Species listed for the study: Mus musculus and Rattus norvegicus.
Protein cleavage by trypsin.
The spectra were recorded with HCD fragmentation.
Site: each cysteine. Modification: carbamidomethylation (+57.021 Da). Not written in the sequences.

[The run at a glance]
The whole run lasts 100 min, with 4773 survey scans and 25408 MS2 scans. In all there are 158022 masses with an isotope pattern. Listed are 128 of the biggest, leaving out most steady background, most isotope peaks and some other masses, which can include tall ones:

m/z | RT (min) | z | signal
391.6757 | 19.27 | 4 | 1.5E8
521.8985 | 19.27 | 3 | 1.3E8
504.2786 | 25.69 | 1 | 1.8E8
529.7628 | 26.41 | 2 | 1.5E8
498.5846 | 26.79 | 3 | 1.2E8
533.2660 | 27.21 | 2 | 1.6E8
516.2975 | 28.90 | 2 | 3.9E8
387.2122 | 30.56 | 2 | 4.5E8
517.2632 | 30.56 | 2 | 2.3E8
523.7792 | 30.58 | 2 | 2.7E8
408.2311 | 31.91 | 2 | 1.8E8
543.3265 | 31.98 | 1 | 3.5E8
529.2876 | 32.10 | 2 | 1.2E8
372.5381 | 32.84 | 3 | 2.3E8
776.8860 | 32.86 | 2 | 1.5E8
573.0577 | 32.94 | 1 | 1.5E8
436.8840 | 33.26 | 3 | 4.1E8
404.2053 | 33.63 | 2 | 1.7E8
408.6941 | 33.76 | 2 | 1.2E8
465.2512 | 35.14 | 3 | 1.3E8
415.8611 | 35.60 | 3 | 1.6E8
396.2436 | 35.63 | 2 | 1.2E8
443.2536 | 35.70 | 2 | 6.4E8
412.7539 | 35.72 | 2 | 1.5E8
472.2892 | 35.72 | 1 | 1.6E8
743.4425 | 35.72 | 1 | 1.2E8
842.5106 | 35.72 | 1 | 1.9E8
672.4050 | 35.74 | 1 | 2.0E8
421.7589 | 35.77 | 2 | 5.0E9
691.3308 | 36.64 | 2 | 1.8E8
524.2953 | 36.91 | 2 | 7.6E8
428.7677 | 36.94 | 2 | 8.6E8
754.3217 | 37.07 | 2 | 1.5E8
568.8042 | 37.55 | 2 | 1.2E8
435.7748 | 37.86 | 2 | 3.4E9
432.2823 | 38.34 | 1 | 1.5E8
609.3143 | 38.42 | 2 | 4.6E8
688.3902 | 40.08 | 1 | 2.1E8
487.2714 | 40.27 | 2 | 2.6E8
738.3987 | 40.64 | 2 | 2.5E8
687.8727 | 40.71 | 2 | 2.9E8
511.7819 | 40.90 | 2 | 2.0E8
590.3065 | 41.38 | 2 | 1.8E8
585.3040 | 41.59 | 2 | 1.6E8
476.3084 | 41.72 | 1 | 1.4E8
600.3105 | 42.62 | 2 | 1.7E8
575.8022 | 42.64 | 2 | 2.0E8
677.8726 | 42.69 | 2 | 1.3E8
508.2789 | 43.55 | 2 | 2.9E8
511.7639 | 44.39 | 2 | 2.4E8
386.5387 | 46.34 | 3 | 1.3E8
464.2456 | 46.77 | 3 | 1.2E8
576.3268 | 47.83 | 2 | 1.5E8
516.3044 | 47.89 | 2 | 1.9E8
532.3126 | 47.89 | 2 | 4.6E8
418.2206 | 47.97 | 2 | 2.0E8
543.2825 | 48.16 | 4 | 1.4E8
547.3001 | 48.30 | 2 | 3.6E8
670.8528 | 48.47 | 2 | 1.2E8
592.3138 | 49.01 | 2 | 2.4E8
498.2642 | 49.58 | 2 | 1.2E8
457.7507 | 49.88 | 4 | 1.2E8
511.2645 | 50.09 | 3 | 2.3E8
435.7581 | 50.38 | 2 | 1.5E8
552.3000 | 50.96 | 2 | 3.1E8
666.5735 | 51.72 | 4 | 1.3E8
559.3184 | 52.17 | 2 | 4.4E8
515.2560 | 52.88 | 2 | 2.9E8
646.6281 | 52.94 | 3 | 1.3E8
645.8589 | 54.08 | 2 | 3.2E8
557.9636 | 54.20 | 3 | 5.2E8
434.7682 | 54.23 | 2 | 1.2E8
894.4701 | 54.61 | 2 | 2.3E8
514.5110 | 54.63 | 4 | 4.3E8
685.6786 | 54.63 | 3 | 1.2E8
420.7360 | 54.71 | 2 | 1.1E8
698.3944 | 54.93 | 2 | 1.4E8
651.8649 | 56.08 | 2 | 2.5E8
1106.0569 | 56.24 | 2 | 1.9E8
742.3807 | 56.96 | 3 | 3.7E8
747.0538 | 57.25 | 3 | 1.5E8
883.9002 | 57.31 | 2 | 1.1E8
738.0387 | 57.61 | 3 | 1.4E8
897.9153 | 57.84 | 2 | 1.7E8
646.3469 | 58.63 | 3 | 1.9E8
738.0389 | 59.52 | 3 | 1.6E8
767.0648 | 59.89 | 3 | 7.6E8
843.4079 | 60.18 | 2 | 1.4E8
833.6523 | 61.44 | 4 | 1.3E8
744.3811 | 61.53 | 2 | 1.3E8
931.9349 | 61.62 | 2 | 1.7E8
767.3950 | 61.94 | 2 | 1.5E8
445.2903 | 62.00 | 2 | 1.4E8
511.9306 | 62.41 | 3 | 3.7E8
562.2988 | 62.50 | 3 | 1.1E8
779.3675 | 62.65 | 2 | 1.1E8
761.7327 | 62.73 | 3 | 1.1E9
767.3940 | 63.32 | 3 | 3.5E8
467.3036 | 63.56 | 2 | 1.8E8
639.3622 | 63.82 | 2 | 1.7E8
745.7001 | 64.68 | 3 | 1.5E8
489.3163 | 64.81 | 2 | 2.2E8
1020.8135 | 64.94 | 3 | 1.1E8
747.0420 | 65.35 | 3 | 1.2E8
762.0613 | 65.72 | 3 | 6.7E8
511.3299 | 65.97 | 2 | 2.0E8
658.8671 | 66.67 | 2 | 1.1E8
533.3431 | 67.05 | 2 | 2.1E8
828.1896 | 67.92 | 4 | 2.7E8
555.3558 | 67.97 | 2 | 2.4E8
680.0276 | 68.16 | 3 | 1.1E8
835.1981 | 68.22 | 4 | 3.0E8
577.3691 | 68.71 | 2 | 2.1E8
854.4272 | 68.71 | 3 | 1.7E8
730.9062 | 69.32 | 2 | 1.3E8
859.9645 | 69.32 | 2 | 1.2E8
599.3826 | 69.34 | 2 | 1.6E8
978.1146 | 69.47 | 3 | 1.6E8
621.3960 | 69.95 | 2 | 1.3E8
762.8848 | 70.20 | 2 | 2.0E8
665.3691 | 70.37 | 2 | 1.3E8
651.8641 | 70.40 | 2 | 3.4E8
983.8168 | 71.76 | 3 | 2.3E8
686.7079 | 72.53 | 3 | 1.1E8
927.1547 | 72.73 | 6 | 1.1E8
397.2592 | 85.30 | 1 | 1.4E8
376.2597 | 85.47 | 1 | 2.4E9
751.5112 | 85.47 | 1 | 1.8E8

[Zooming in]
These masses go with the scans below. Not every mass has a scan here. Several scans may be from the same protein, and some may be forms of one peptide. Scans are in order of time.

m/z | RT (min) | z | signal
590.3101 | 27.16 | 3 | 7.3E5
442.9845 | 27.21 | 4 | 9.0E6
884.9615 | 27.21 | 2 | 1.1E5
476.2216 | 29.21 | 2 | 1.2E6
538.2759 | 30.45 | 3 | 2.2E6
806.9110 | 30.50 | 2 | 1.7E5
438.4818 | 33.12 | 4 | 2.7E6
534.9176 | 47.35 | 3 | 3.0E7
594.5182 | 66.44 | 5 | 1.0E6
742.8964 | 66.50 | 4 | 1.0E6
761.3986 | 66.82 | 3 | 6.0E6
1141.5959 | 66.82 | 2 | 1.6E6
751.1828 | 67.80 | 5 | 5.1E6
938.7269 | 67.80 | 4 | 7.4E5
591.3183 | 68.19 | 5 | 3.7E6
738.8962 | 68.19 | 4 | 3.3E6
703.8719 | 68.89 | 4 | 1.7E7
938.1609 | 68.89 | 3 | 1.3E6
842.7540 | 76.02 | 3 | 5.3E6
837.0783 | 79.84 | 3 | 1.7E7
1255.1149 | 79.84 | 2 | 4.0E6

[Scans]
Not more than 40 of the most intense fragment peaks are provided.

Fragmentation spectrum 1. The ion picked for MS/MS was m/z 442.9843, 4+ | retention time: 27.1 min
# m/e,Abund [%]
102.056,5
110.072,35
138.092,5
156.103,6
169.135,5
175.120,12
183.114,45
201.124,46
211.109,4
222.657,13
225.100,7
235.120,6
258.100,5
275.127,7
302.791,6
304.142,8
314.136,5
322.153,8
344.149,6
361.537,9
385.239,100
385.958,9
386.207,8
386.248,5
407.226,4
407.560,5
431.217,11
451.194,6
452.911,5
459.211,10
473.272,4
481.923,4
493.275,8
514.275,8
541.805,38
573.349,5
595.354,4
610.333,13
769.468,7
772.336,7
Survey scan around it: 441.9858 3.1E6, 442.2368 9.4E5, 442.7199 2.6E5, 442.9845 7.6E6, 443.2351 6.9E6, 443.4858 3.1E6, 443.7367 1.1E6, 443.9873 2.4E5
Interpretation: EVPSHHPTDPVELRR
Confidence in the match: very strong
Source protein: Receptor-type tyrosine-protein phosphatase delta (Ptprd, Q64487, Mus musculus)
Assignments: a1+ at 102.056; immonium H at 110.072; y1+ at 175.120; a2+ at 201.124; b2-H2O+ at 211.109; y3++ at 222.657; internal-SH at 225.100; internal-HP at 235.120; internal-HH at 275.127; internal-PSH-H2O at 304.142; internal-PTD at 314.136; internal-PSH at 322.153; y9+++ at 361.537; y6++ at 385.239; y13++++ at 385.958; y13++++ M+1 at 386.207; y10+++ at 407.226; y10+++ M+1 at 407.560; internal-HPTD at 451.194; y11+++ at 452.911; internal-PSHH at 459.211; y12+++ at 481.923; y8++ at 493.275; y13+++ at 514.275; y9++ at 541.805; y4+ at 573.349; y10++ at 610.333; y6+ at 769.468

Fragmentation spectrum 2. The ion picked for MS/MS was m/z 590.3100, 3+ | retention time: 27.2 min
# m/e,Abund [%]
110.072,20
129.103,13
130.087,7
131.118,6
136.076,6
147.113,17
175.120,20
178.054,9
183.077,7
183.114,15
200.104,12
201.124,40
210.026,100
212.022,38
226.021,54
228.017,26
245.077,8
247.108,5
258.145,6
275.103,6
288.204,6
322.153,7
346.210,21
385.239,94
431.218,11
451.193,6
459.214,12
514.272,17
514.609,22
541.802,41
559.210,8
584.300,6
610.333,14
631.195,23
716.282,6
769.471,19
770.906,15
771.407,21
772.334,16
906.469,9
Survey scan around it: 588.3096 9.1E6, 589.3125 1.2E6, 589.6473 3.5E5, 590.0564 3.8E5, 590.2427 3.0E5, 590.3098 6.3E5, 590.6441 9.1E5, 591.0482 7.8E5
The same neutral mass as scan 1, in a different charge state and at about the same time. Recurring here: scan 1's y1+, y6+, y6++, y9++, y10++ and y13+++.
Interpretation: EVPSHHPTDPVELRR
Confidence in the match: strong
Source protein: Receptor-type tyrosine-protein phosphatase delta (Ptprd, Q64487, Mus musculus)
Assignments: immonium H at 110.072; y1+ at 175.120; a2+ at 201.124; internal-PSH at 322.153; y6++ at 385.239; internal-HPTD at 451.193; internal-PSHH at 459.214; y13+++ at 514.272; y13+++ M+1 at 514.609; y9++ at 541.802; parent-H2O+++ at 584.300; y10++ at 610.333; y6+ at 769.471; y13++ at 770.906; y13++ M+1 at 771.407

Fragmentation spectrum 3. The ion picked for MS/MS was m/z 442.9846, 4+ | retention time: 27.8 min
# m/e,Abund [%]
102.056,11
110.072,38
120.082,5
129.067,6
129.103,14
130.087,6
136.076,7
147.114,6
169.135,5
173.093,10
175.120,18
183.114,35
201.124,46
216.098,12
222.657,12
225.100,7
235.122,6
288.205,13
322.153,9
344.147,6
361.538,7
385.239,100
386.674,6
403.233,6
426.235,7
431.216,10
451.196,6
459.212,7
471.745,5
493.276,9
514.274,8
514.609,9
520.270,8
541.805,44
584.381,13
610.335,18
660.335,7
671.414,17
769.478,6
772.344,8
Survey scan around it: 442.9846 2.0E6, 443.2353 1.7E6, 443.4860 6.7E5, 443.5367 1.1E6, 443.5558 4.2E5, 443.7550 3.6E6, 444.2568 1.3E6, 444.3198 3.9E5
Same neutral mass as scan 2, at another charge. Shared peaks include scan 2's y1+, y6+, y6++, y9++, y10++ and y13+++.
Interpretation: EVPSHHPTDPVELRR
Confidence in the match: very strong
Source protein: Receptor-type tyrosine-protein phosphatase delta (Ptprd, Q64487, Mus musculus)
Assignments: a1+ at 102.056; immonium H at 110.072; y1+ at 175.120; a2+ at 201.124; y3++ at 222.657; internal-SH at 225.100; internal-HP at 235.122; internal-PSH at 322.153; y9+++ at 361.538; y6++ at 385.239; internal-HPTD at 451.196; internal-PSHH at 459.212; y8++ at 493.276; y13+++ at 514.274; y13+++ M+1 at 514.609; y9++ at 541.805; y10++ at 610.335; y6+ at 769.478

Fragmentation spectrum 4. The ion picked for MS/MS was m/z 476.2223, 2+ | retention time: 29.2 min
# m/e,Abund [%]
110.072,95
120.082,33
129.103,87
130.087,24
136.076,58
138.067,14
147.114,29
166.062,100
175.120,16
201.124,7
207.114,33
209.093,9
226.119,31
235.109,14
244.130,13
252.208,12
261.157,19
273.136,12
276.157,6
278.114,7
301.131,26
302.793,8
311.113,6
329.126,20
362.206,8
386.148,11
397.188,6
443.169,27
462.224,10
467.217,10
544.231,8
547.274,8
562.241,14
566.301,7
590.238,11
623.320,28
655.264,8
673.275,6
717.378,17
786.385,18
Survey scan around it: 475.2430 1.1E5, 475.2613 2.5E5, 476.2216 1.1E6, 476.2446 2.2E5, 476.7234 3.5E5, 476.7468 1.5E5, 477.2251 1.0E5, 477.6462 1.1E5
Interpretation: (+27.99)-HYGGFTNK
Confidence in the match: strong
Source protein: Receptor-type tyrosine-protein phosphatase delta (Ptprd, Q64487, Mus musculus)
Assignments: immonium H at 110.072; immonium F at 120.082; y1-H2O+ at 129.103; y1-NH3+ at 130.087; immonium Y at 136.076; a1+ at 138.067; y1+ at 147.114; b1+ at 166.062; y2-NH3+ at 244.130; y2+ at 261.157; internal-YGG at 278.114; a2+ at 301.131; b2-H2O+ at 311.113; b2+ at 329.126; y3+ at 362.206; b3+ at 386.148; b4+ at 443.169; parent-H2O++ at 467.217; a5+ at 562.241; y5+ at 566.301; b5+ at 590.238; y6+ at 623.320; b6-H2O+ at 673.275; y7+ at 786.385

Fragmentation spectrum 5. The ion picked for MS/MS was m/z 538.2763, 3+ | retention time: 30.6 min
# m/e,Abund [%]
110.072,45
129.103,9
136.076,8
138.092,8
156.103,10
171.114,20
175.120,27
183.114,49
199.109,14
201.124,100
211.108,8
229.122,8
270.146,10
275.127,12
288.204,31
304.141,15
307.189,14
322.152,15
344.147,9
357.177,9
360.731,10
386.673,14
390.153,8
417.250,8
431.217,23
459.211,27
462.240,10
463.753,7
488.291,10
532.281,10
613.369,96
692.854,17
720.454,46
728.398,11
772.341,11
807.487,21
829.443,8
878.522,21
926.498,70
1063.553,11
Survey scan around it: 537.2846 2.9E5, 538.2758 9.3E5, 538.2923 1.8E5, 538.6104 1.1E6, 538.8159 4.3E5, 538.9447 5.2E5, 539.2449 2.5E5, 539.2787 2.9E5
Compared with scan 1, this peptide measures about 156.10 Da lighter. Recurring here: scan 1's y1+. Shifted by that mass, divided by the ion's charge: scan 1's y4+ to 417.250 (y3+ here), y6+ to 613.369 (y5+ here), y6++ to 307.189 (y5++ here), y9++ to 463.753 (y8++ here), y10++ to 532.281 (y9++ here).
Interpretation: EVPSHHPTDPVELR
Confidence in the match: very strong
Source protein: Receptor-type tyrosine-protein phosphatase delta (Ptprd, Q64487, Mus musculus)
Assignments: immonium H at 110.072; y1+ at 175.120; a2+ at 201.124; b2-H2O+ at 211.108; b2+ at 229.122; internal-HH at 275.127; y2+ at 288.204; internal-PSH-H2O at 304.141; y5++ at 307.189; internal-PSH at 322.152; y3+ at 417.250; internal-PSHH at 459.211; y12+++ at 462.240; y8++ at 463.753; y9++ at 532.281; y5+ at 613.369; y12++ at 692.854; y6+ at 728.398; y7+ at 829.443; y8+ at 926.498; y9+ at 1063.553
Apparently also in the isolation window: TPASPVVHIR/2 at m/z 538.82, with b2+ at 199.109; b3+ at 270.146; b4+ at 357.177; y6+ at 720.454; y7+ at 807.487; y8+ at 878.522

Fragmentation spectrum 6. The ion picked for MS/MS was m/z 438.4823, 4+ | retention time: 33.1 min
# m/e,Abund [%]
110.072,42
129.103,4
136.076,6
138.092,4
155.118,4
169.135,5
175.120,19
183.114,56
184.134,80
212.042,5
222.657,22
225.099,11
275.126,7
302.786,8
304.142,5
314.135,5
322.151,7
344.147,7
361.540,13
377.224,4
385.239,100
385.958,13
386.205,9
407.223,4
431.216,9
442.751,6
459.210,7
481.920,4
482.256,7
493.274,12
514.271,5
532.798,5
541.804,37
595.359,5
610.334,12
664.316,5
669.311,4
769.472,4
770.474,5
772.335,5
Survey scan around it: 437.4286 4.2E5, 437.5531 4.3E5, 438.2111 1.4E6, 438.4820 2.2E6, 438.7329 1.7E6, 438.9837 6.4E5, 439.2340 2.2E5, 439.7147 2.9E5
Relative to scan 1, the neutral mass is about 18.01 Da lighter. Shared peaks include scan 1's y8++, y9++, y9+++, y10++, y10+++, y12+++, y13+++ and y13++++.
Interpretation: (-18.01)-EVPSHHPTDPVELRR
Confidence in the match: moderate
Source protein: Receptor-type tyrosine-protein phosphatase delta (Ptprd, Q64487, Mus musculus), if the peptide is right
Assignments: immonium H at 110.072; y1+ at 175.120; a2+ at 183.114; y3++ at 222.657; internal-SH at 225.099; internal-HH at 275.126; internal-PSH-H2O at 304.142; internal-PTD at 314.135; internal-PSH at 322.151; y9+++ at 361.540; y6++ at 385.239; y13++++ at 385.958; y13++++ M+1 at 386.205; y10+++ at 407.223; y7++ at 442.751; internal-PSHH at 459.210; y12+++ at 481.920; y12+++ M+1 at 482.256; y8++ at 493.274; y13+++ at 514.271; y9-H2O++ at 532.798; y9++ at 541.804; internal-PVELR at 595.359; y10++ at 610.334; b6+ at 669.311; y6+ at 769.472

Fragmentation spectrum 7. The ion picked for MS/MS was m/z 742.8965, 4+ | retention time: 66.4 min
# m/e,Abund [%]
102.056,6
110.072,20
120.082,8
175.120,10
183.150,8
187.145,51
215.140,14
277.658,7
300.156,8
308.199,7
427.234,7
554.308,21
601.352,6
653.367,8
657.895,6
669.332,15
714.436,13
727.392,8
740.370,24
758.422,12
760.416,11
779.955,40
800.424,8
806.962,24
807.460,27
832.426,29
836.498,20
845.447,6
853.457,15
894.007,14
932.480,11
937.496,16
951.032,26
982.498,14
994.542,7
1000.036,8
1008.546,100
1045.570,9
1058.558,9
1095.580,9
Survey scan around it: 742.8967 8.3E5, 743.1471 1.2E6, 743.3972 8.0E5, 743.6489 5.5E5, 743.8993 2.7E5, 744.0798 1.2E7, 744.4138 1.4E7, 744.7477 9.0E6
Interpretation: RLNFQTPGM(+15.99)ASHPPIPILELADHIER
Confidence in the match: strong
Source protein: Receptor-type tyrosine-protein phosphatase delta (Ptprd, Q64487, Mus musculus)
Assignments: immonium E at 102.056; immonium H at 110.072; immonium F at 120.082; y1+ at 175.120; y4++ at 277.658; internal-LAD at 300.156; internal-PPI at 308.199; y7++ at 427.234; y4+ at 554.308; y11++ at 653.367; y5+ at 669.332; y6+ at 740.370; b6+ at 760.416; y14++ at 806.962; y14++ M+1 at 807.460; b15++ at 832.426; y7+ at 853.457; b17++ at 937.496; y8+ at 982.498; b19++ at 1058.558; y9+ at 1095.580

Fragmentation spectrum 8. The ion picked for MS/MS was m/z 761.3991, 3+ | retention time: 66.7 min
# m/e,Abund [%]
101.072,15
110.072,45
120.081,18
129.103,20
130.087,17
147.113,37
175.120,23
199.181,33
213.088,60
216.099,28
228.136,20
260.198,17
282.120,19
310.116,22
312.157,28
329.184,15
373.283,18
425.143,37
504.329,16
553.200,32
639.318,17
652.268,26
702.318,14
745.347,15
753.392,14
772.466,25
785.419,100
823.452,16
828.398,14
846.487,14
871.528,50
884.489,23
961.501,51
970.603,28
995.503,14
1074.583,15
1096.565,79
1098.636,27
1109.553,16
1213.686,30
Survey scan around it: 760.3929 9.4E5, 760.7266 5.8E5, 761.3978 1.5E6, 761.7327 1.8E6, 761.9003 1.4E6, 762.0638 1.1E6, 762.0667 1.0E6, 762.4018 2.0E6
Interpretation: TNLDGMITVQLPDVPANENIK
Confidence in the match: strong
Source protein: Receptor-type tyrosine-protein phosphatase delta (Ptprd, Q64487, Mus musculus)
Assignments: immonium Q at 101.072; y1-H2O+ at 129.103; y1-NH3+ at 130.087; y1+ at 147.113; b2+ at 216.099; y2+ at 260.198; b3-NH3+ at 312.157; b3+ at 329.184; y7+ at 785.419; b8-H2O+ at 828.398; y8+ at 884.489; y10+ at 1096.565

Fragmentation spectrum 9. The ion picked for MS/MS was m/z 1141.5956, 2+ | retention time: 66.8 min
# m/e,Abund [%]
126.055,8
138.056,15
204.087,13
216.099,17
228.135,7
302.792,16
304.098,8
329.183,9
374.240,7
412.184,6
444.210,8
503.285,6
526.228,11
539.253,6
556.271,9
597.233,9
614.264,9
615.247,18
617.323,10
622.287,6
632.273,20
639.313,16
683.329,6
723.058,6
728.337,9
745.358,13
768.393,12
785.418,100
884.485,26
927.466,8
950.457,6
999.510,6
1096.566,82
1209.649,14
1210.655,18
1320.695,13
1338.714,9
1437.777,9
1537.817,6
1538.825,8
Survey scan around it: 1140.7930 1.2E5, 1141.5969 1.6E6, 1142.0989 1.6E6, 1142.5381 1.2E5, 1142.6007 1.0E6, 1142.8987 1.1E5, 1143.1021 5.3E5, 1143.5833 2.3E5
Same neutral mass as scan 8, in a different charge state and at about the same time. Shared peaks include scan 8's b2+, b3+, y7+, y8+ and y10+.
Interpretation: TNLDGMITVQLPDVPANENIK
Confidence in the match: very strong
Source protein: Receptor-type tyrosine-protein phosphatase delta (Ptprd, Q64487, Mus musculus)
Assignments: b2+ at 216.099; internal-NL at 228.135; internal-DGM at 304.098; b3+ at 329.183; y3+ at 374.240; internal-PANE at 412.184; b4+ at 444.210; y4+ at 503.285; internal-PANEN at 526.228; b6-H2O+ at 614.264; b6-NH3+ at 615.247; y5+ at 617.323; b6+ at 632.273; internal-PANENI at 639.313; b7-NH3+ at 728.337; b7+ at 745.358; y7-NH3+ at 768.393; y7+ at 785.418; y8+ at 884.485; b9-H2O+ at 927.466; y9+ at 999.510; y10+ at 1096.566; y11+ at 1209.649; y11+ M+1 at 1210.655; y12-NH3+ at 1320.695; y14+ at 1537.817; y14+ M+1 at 1538.825

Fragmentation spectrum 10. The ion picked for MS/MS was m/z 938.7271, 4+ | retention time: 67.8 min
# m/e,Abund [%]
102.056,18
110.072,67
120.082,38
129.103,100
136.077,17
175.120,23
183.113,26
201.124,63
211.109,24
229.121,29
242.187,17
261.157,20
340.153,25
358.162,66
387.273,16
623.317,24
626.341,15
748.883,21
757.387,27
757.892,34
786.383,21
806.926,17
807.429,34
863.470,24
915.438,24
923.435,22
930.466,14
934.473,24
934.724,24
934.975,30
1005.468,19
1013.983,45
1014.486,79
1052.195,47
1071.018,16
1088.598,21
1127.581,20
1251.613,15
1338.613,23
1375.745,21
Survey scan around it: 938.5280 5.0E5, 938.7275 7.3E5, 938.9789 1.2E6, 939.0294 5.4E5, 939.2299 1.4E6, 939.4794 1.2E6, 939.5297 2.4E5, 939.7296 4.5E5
Compared with scan 4, this peptide measures about 2800.45 Da heavier. The peaks in common include that scan's y2+, y6+ and y7+.
Interpretation: EVELKPYIAAHFDVLPTEFTLGDDKHYGGFTNK
Confidence in the match: strong
Source protein: Receptor-type tyrosine-protein phosphatase delta (Ptprd, Q64487, Mus musculus)
Assignments: a1+ at 102.056; immonium H at 110.072; immonium F at 120.082; y1-H2O+ at 129.103; immonium Y at 136.077; a2+ at 201.124; b2-H2O+ at 211.109; b2+ at 229.121; internal-LK at 242.187; y2+ at 261.157; b3-H2O+ at 340.153; b3+ at 358.162; y6+ at 623.317; b11++ at 626.341; b13-NH3++ at 748.883; b13++ at 757.387; b13++ M+1 at 757.892; y7+ at 786.383; b14++ at 806.926; b15++ at 863.470; y8+ at 923.435; parent-NH3++++ at 934.473; parent-NH3++++ M+1 at 934.724; parent-NH3++++ M+2 at 934.975; y18-NH3++ at 1005.468; y18++ at 1013.983; y18++ M+1 at 1014.486; y12+ at 1338.613

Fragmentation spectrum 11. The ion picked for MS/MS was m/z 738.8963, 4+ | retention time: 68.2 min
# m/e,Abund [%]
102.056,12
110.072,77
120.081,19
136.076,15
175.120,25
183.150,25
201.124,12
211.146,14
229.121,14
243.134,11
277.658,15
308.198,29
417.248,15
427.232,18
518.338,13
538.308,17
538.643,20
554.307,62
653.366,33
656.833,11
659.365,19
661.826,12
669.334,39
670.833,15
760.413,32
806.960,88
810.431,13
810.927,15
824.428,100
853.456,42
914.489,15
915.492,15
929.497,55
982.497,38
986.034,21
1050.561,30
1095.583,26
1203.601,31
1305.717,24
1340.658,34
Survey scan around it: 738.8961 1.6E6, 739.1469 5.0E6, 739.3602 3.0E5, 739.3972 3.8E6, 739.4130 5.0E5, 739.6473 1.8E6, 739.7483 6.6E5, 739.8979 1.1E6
Compared with scan 7, the neutral mass is about 16.00 Da lighter. The peaks in common include scan 7's y4++, y5+, y7+, y7++, y8+, y9+, y11++ and y14++. Shifted by that mass, divided by the ion's charge: scan 7's b15++ to 824.428, b17++ to 929.497, b19++ to 1050.561.
Interpretation: RLNFQTPGMASHPPIPILELADHIER
Confidence in the match: very strong
Source protein: Receptor-type tyrosine-protein phosphatase delta (Ptprd, Q64487, Mus musculus)
Assignments: immonium E at 102.056; immonium H at 110.072; immonium F at 120.081; y1+ at 175.120; internal-PI-CO at 183.150; internal-PI at 211.146; internal-LE at 243.134; y4++ at 277.658; internal-PPI at 308.198; y3+ at 417.248; y7++ at 427.232; internal-PPIPI at 518.338; y14+++ at 538.308; y14+++ M+1 at 538.643; y4+ at 554.307; y11++ at 653.366; b5+ at 659.365; b12-H2O++ at 661.826; y5+ at 669.334; b12++ at 670.833; b6+ at 760.413; y14++ at 806.960; b15++ at 824.428; y7+ at 853.456; b8+ at 914.489; b8+ M+1 at 915.492; b17++ at 929.497; y8+ at 982.497; b18++ at 986.034; b19++ at 1050.561; y9+ at 1095.583; b11+ at 1203.601; y11+ at 1305.717; b12+ at 1340.658

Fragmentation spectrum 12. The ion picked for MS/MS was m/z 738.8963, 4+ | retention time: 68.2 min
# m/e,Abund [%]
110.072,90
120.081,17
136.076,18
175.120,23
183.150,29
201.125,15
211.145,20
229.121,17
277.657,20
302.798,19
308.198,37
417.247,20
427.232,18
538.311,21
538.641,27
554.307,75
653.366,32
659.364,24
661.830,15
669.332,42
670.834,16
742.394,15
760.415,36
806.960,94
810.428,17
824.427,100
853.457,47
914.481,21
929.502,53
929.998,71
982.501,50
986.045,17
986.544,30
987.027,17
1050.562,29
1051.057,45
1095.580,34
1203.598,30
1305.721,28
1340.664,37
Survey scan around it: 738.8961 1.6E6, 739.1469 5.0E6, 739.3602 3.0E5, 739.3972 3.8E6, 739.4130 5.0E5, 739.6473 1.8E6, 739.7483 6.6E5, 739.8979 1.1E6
Same precursor as scan 11 and at about the same time. Shared peaks include that scan's y7+, y7++, y8+, y9+, y11+, y11++, y14++ and y14+++.
Interpretation: RLNFQTPGMASHPPIPILELADHIER
Confidence in the match: very strong
Source protein: Receptor-type tyrosine-protein phosphatase delta (Ptprd, Q64487, Mus musculus)
Assignments: immonium H at 110.072; immonium F at 120.081; y1+ at 175.120; internal-PI-CO at 183.150; internal-PI at 211.145; y4++ at 277.657; internal-PPI at 308.198; y3+ at 417.247; y7++ at 427.232; y14+++ at 538.311; y14+++ M+1 at 538.641; y4+ at 554.307; y11++ at 653.366; b5+ at 659.364; b12-H2O++ at 661.830; y5+ at 669.332; b12++ at 670.834; b6+ at 760.415; y14++ at 806.960; b15++ at 824.427; y7+ at 853.457; b8+ at 914.481; b17++ at 929.502; b17++ M+1 at 929.998; y8+ at 982.501; b18++ at 986.045; b18++ M+1 at 986.544; b19++ at 1050.562; b19++ M+1 at 1051.057; y9+ at 1095.580; b11+ at 1203.598; y11+ at 1305.721; b12+ at 1340.664

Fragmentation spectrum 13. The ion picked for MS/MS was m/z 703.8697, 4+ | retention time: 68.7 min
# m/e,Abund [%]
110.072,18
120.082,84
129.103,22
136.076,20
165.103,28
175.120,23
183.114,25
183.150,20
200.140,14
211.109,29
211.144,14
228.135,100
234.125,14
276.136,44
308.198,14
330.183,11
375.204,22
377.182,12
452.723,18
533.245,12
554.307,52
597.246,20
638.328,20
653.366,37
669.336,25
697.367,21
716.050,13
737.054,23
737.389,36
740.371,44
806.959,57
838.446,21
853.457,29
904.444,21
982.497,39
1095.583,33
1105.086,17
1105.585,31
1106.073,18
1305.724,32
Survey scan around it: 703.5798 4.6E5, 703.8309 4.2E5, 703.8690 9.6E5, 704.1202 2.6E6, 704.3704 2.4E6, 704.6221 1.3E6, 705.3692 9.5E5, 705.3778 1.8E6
Against scan 7, this peptide measures about 156.11 Da lighter. Recurring here: that scan's y4+, y5+, y6+, y7+, y8+, y9+, y11++ and y14++.
Interpretation: LNFQTPGM(+15.99)ASHPPIPILELADHIER
Confidence in the match: very strong
Source protein: Receptor-type tyrosine-protein phosphatase delta (Ptprd, Q64487, Mus musculus)
Assignments: immonium H at 110.072; immonium F at 120.082; y1+ at 175.120; internal-PI-CO at 183.150; a2+ at 200.140; b2-NH3+ at 211.109; internal-PI at 211.144; b2+ at 228.135; internal-FQ at 276.136; internal-PPI at 308.198; b3+ at 375.204; internal-FQT at 377.182; y4+ at 554.307; internal-PGM(+15.99)ASH at 597.246; y11++ at 653.366; y5+ at 669.336; y20+++ at 737.054; y20+++ M+1 at 737.389; y6+ at 740.371; y14++ at 806.959; y7+ at 853.457; y8+ at 982.497; y9+ at 1095.583; y20++ at 1105.086; y20++ M+1 at 1105.585; y11+ at 1305.724

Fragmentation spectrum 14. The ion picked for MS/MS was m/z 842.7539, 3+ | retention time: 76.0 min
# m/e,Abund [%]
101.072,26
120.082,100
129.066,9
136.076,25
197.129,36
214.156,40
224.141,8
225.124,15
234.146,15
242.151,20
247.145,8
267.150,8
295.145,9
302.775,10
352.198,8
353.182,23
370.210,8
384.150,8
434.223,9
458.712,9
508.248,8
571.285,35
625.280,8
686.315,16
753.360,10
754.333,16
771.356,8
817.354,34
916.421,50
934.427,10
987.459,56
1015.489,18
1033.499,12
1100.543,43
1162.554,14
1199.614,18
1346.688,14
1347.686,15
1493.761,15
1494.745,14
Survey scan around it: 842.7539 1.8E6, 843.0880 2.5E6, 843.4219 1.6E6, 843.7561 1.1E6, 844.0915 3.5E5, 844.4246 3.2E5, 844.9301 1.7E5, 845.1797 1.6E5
Interpretation: QLQSGQEYVFFVLAVMDHAESK
Confidence in the match: very strong
Source protein: Receptor-type tyrosine-protein phosphatase delta (Ptprd, Q64487, Mus musculus)
Assignments: a1+ at 101.072; immonium F at 120.082; immonium Y at 136.076; a2+ at 214.156; b2-H2O+ at 224.141; b2-NH3+ at 225.124; y2+ at 234.146; b2+ at 242.151; internal-VF at 247.145; internal-FF-CO at 267.150; internal-FF at 295.145; b3-H2O+ at 352.198; b3-NH3+ at 353.182; b3+ at 370.210; y4+ at 434.223; y8++ at 458.712; y5+ at 571.285; y6+ at 686.315; b7-H2O+ at 753.360; b7-NH3+ at 754.333; y7+ at 817.354; y8+ at 916.421; b8+ at 934.427; y9+ at 987.459; b9-H2O+ at 1015.489; b9+ at 1033.499; y10+ at 1100.543; b10-H2O+ at 1162.554; y11+ at 1199.614; y12+ at 1346.688; y12+ M+1 at 1347.686; y13+ at 1493.761

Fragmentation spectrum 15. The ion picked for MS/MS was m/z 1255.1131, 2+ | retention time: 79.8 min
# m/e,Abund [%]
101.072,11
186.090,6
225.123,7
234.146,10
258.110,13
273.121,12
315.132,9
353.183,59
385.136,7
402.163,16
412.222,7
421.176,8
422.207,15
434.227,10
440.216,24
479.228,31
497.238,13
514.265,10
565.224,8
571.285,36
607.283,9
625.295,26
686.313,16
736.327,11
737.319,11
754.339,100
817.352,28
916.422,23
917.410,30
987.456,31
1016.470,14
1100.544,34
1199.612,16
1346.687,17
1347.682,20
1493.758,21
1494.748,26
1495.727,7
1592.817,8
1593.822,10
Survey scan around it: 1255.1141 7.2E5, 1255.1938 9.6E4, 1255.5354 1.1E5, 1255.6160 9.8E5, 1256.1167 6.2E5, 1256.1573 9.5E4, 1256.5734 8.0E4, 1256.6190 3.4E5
Compared with scan 14, this peptide measures about 17.03 Da lighter. The peaks in common include scan 14's y6+, y7+, y8+, y9+, y10+, y11+, y12+ and y13+. Moved by the same mass: that scan's b2+ to 225.123, b3+ to 353.183, b8+ to 917.410, b9+ to 1016.470.
Interpretation: (-17.03)-QLQSGQEYVFFVLAVMDHAESK
Confidence in the match: very strong
Source protein: Receptor-type tyrosine-protein phosphatase delta (Ptprd, Q64487, Mus musculus)
Assignments: immonium Q at 101.072; b2+ at 225.123; y2+ at 234.146; internal-QE at 258.110; internal-QSG at 273.121; internal-GQE at 315.132; b3+ at 353.183; internal-SGQE at 402.163; a4+ at 412.222; internal-QEY at 421.176; b4-H2O+ at 422.207; y4+ at 434.227; b4+ at 440.216; b5-H2O+ at 479.228; b5+ at 497.238; y5+ at 571.285; b6-H2O+ at 607.283; b6+ at 625.295; y6+ at 686.313; b7-H2O+ at 736.327; b7-NH3+ at 737.319; b7+ at 754.339; y7+ at 817.352; y8+ at 916.422; b8+ at 917.410; y9+ at 987.456; b9+ at 1016.470; y10+ at 1100.544; y11+ at 1199.612; y12+ at 1346.687; y12+ M+1 at 1347.682; y13+ at 1493.758; y14+ at 1592.817; y14+ M+1 at 1593.822

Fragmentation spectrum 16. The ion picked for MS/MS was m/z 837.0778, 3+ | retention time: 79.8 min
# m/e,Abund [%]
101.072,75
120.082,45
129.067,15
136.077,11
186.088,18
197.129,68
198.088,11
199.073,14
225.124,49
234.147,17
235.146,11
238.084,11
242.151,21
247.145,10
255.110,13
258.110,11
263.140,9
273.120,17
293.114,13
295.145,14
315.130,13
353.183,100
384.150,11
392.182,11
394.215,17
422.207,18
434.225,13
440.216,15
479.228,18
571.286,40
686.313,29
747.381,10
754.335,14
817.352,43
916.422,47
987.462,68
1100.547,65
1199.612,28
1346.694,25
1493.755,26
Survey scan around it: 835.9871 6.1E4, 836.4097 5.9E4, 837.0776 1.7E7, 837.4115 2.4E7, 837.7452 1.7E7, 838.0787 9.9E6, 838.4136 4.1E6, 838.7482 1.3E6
The same neutral mass as scan 15, in a different charge state and at about the same time. Shared peaks include that scan's y6+, y7+, y8+, y9+, y10+, y11+, y12+ and y13+.
Interpretation: (-17.03)-QLQSGQEYVFFVLAVMDHAESK
Confidence in the match: very strong
Source protein: Receptor-type tyrosine-protein phosphatase delta (Ptprd, Q64487, Mus musculus)
Assignments: immonium Q at 101.072; immonium F at 120.082; immonium Y at 136.077; internal-GQ at 186.088; a2+ at 197.129; b2+ at 225.124; y2+ at 234.147; internal-YV-CO at 235.146; internal-LQ at 242.151; internal-VF at 247.145; internal-QSG-H2O at 255.110; internal-QE at 258.110; internal-YV at 263.140; internal-QSG at 273.120; internal-EY at 293.114; internal-FF at 295.145; internal-GQE at 315.130; b3+ at 353.183; internal-EYV at 392.182; internal-VFF at 394.215; b4-H2O+ at 422.207; y4+ at 434.225; b4+ at 440.216; b5-H2O+ at 479.228; y5+ at 571.286; y6+ at 686.313; y13++ at 747.381; b7+ at 754.335; y7+ at 817.352; y8+ at 916.422; y9+ at 987.462; y10+ at 1100.547; y11+ at 1199.612; y12+ at 1346.694; y13+ at 1493.755

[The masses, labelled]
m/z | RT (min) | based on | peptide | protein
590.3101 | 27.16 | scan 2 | EVPSHHPTDPVELRR | Ptprd
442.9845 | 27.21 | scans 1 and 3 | EVPSHHPTDPVELRR | Ptprd
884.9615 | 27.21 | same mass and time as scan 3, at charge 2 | EVPSHHPTDPVELRR | Ptprd
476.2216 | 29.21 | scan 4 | (+27.99)-HYGGFTNK | Ptprd
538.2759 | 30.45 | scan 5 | EVPSHHPTDPVELR | Ptprd
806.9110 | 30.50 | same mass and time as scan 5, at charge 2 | EVPSHHPTDPVELR | Ptprd
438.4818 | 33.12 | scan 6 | (-18.01)-EVPSHHPTDPVELRR (uncertain) | Ptprd, if the peptide is right
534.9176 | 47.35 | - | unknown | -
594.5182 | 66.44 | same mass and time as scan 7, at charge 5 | RLNFQTPGM(+15.99)ASHPPIPILELADHIER | Ptprd
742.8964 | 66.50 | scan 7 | RLNFQTPGM(+15.99)ASHPPIPILELADHIER | Ptprd
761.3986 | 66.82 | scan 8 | TNLDGMITVQLPDVPANENIK | Ptprd
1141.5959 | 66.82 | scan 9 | TNLDGMITVQLPDVPANENIK | Ptprd
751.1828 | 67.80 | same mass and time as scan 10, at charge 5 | EVELKPYIAAHFDVLPTEFTLGDDKHYGGFTNK | Ptprd
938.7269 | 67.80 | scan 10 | EVELKPYIAAHFDVLPTEFTLGDDKHYGGFTNK | Ptprd
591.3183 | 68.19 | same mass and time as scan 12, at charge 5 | RLNFQTPGMASHPPIPILELADHIER | Ptprd
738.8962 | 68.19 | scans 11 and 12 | RLNFQTPGMASHPPIPILELADHIER | Ptprd
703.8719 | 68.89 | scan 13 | LNFQTPGM(+15.99)ASHPPIPILELADHIER | Ptprd
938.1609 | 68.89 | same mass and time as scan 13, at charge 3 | LNFQTPGM(+15.99)ASHPPIPILELADHIER | Ptprd
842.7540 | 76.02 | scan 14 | QLQSGQEYVFFVLAVMDHAESK | Ptprd
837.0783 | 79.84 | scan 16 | (-17.03)-QLQSGQEYVFFVLAVMDHAESK | Ptprd
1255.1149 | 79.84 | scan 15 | (-17.03)-QLQSGQEYVFFVLAVMDHAESK | Ptprd

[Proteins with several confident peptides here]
- Scans 1, 2, 3, 4, 5, 7, 8, 9, 10, 11, 12, 13, 14, 15 and 16: 8 peptides of Receptor-type tyrosine-protein phosphatase delta (Ptprd, Q64487, Mus musculus). These scans cover residues 1118-1138, 1185-1239 and 1309-1348 of its 1912 residues. Scan 6 may belong here too.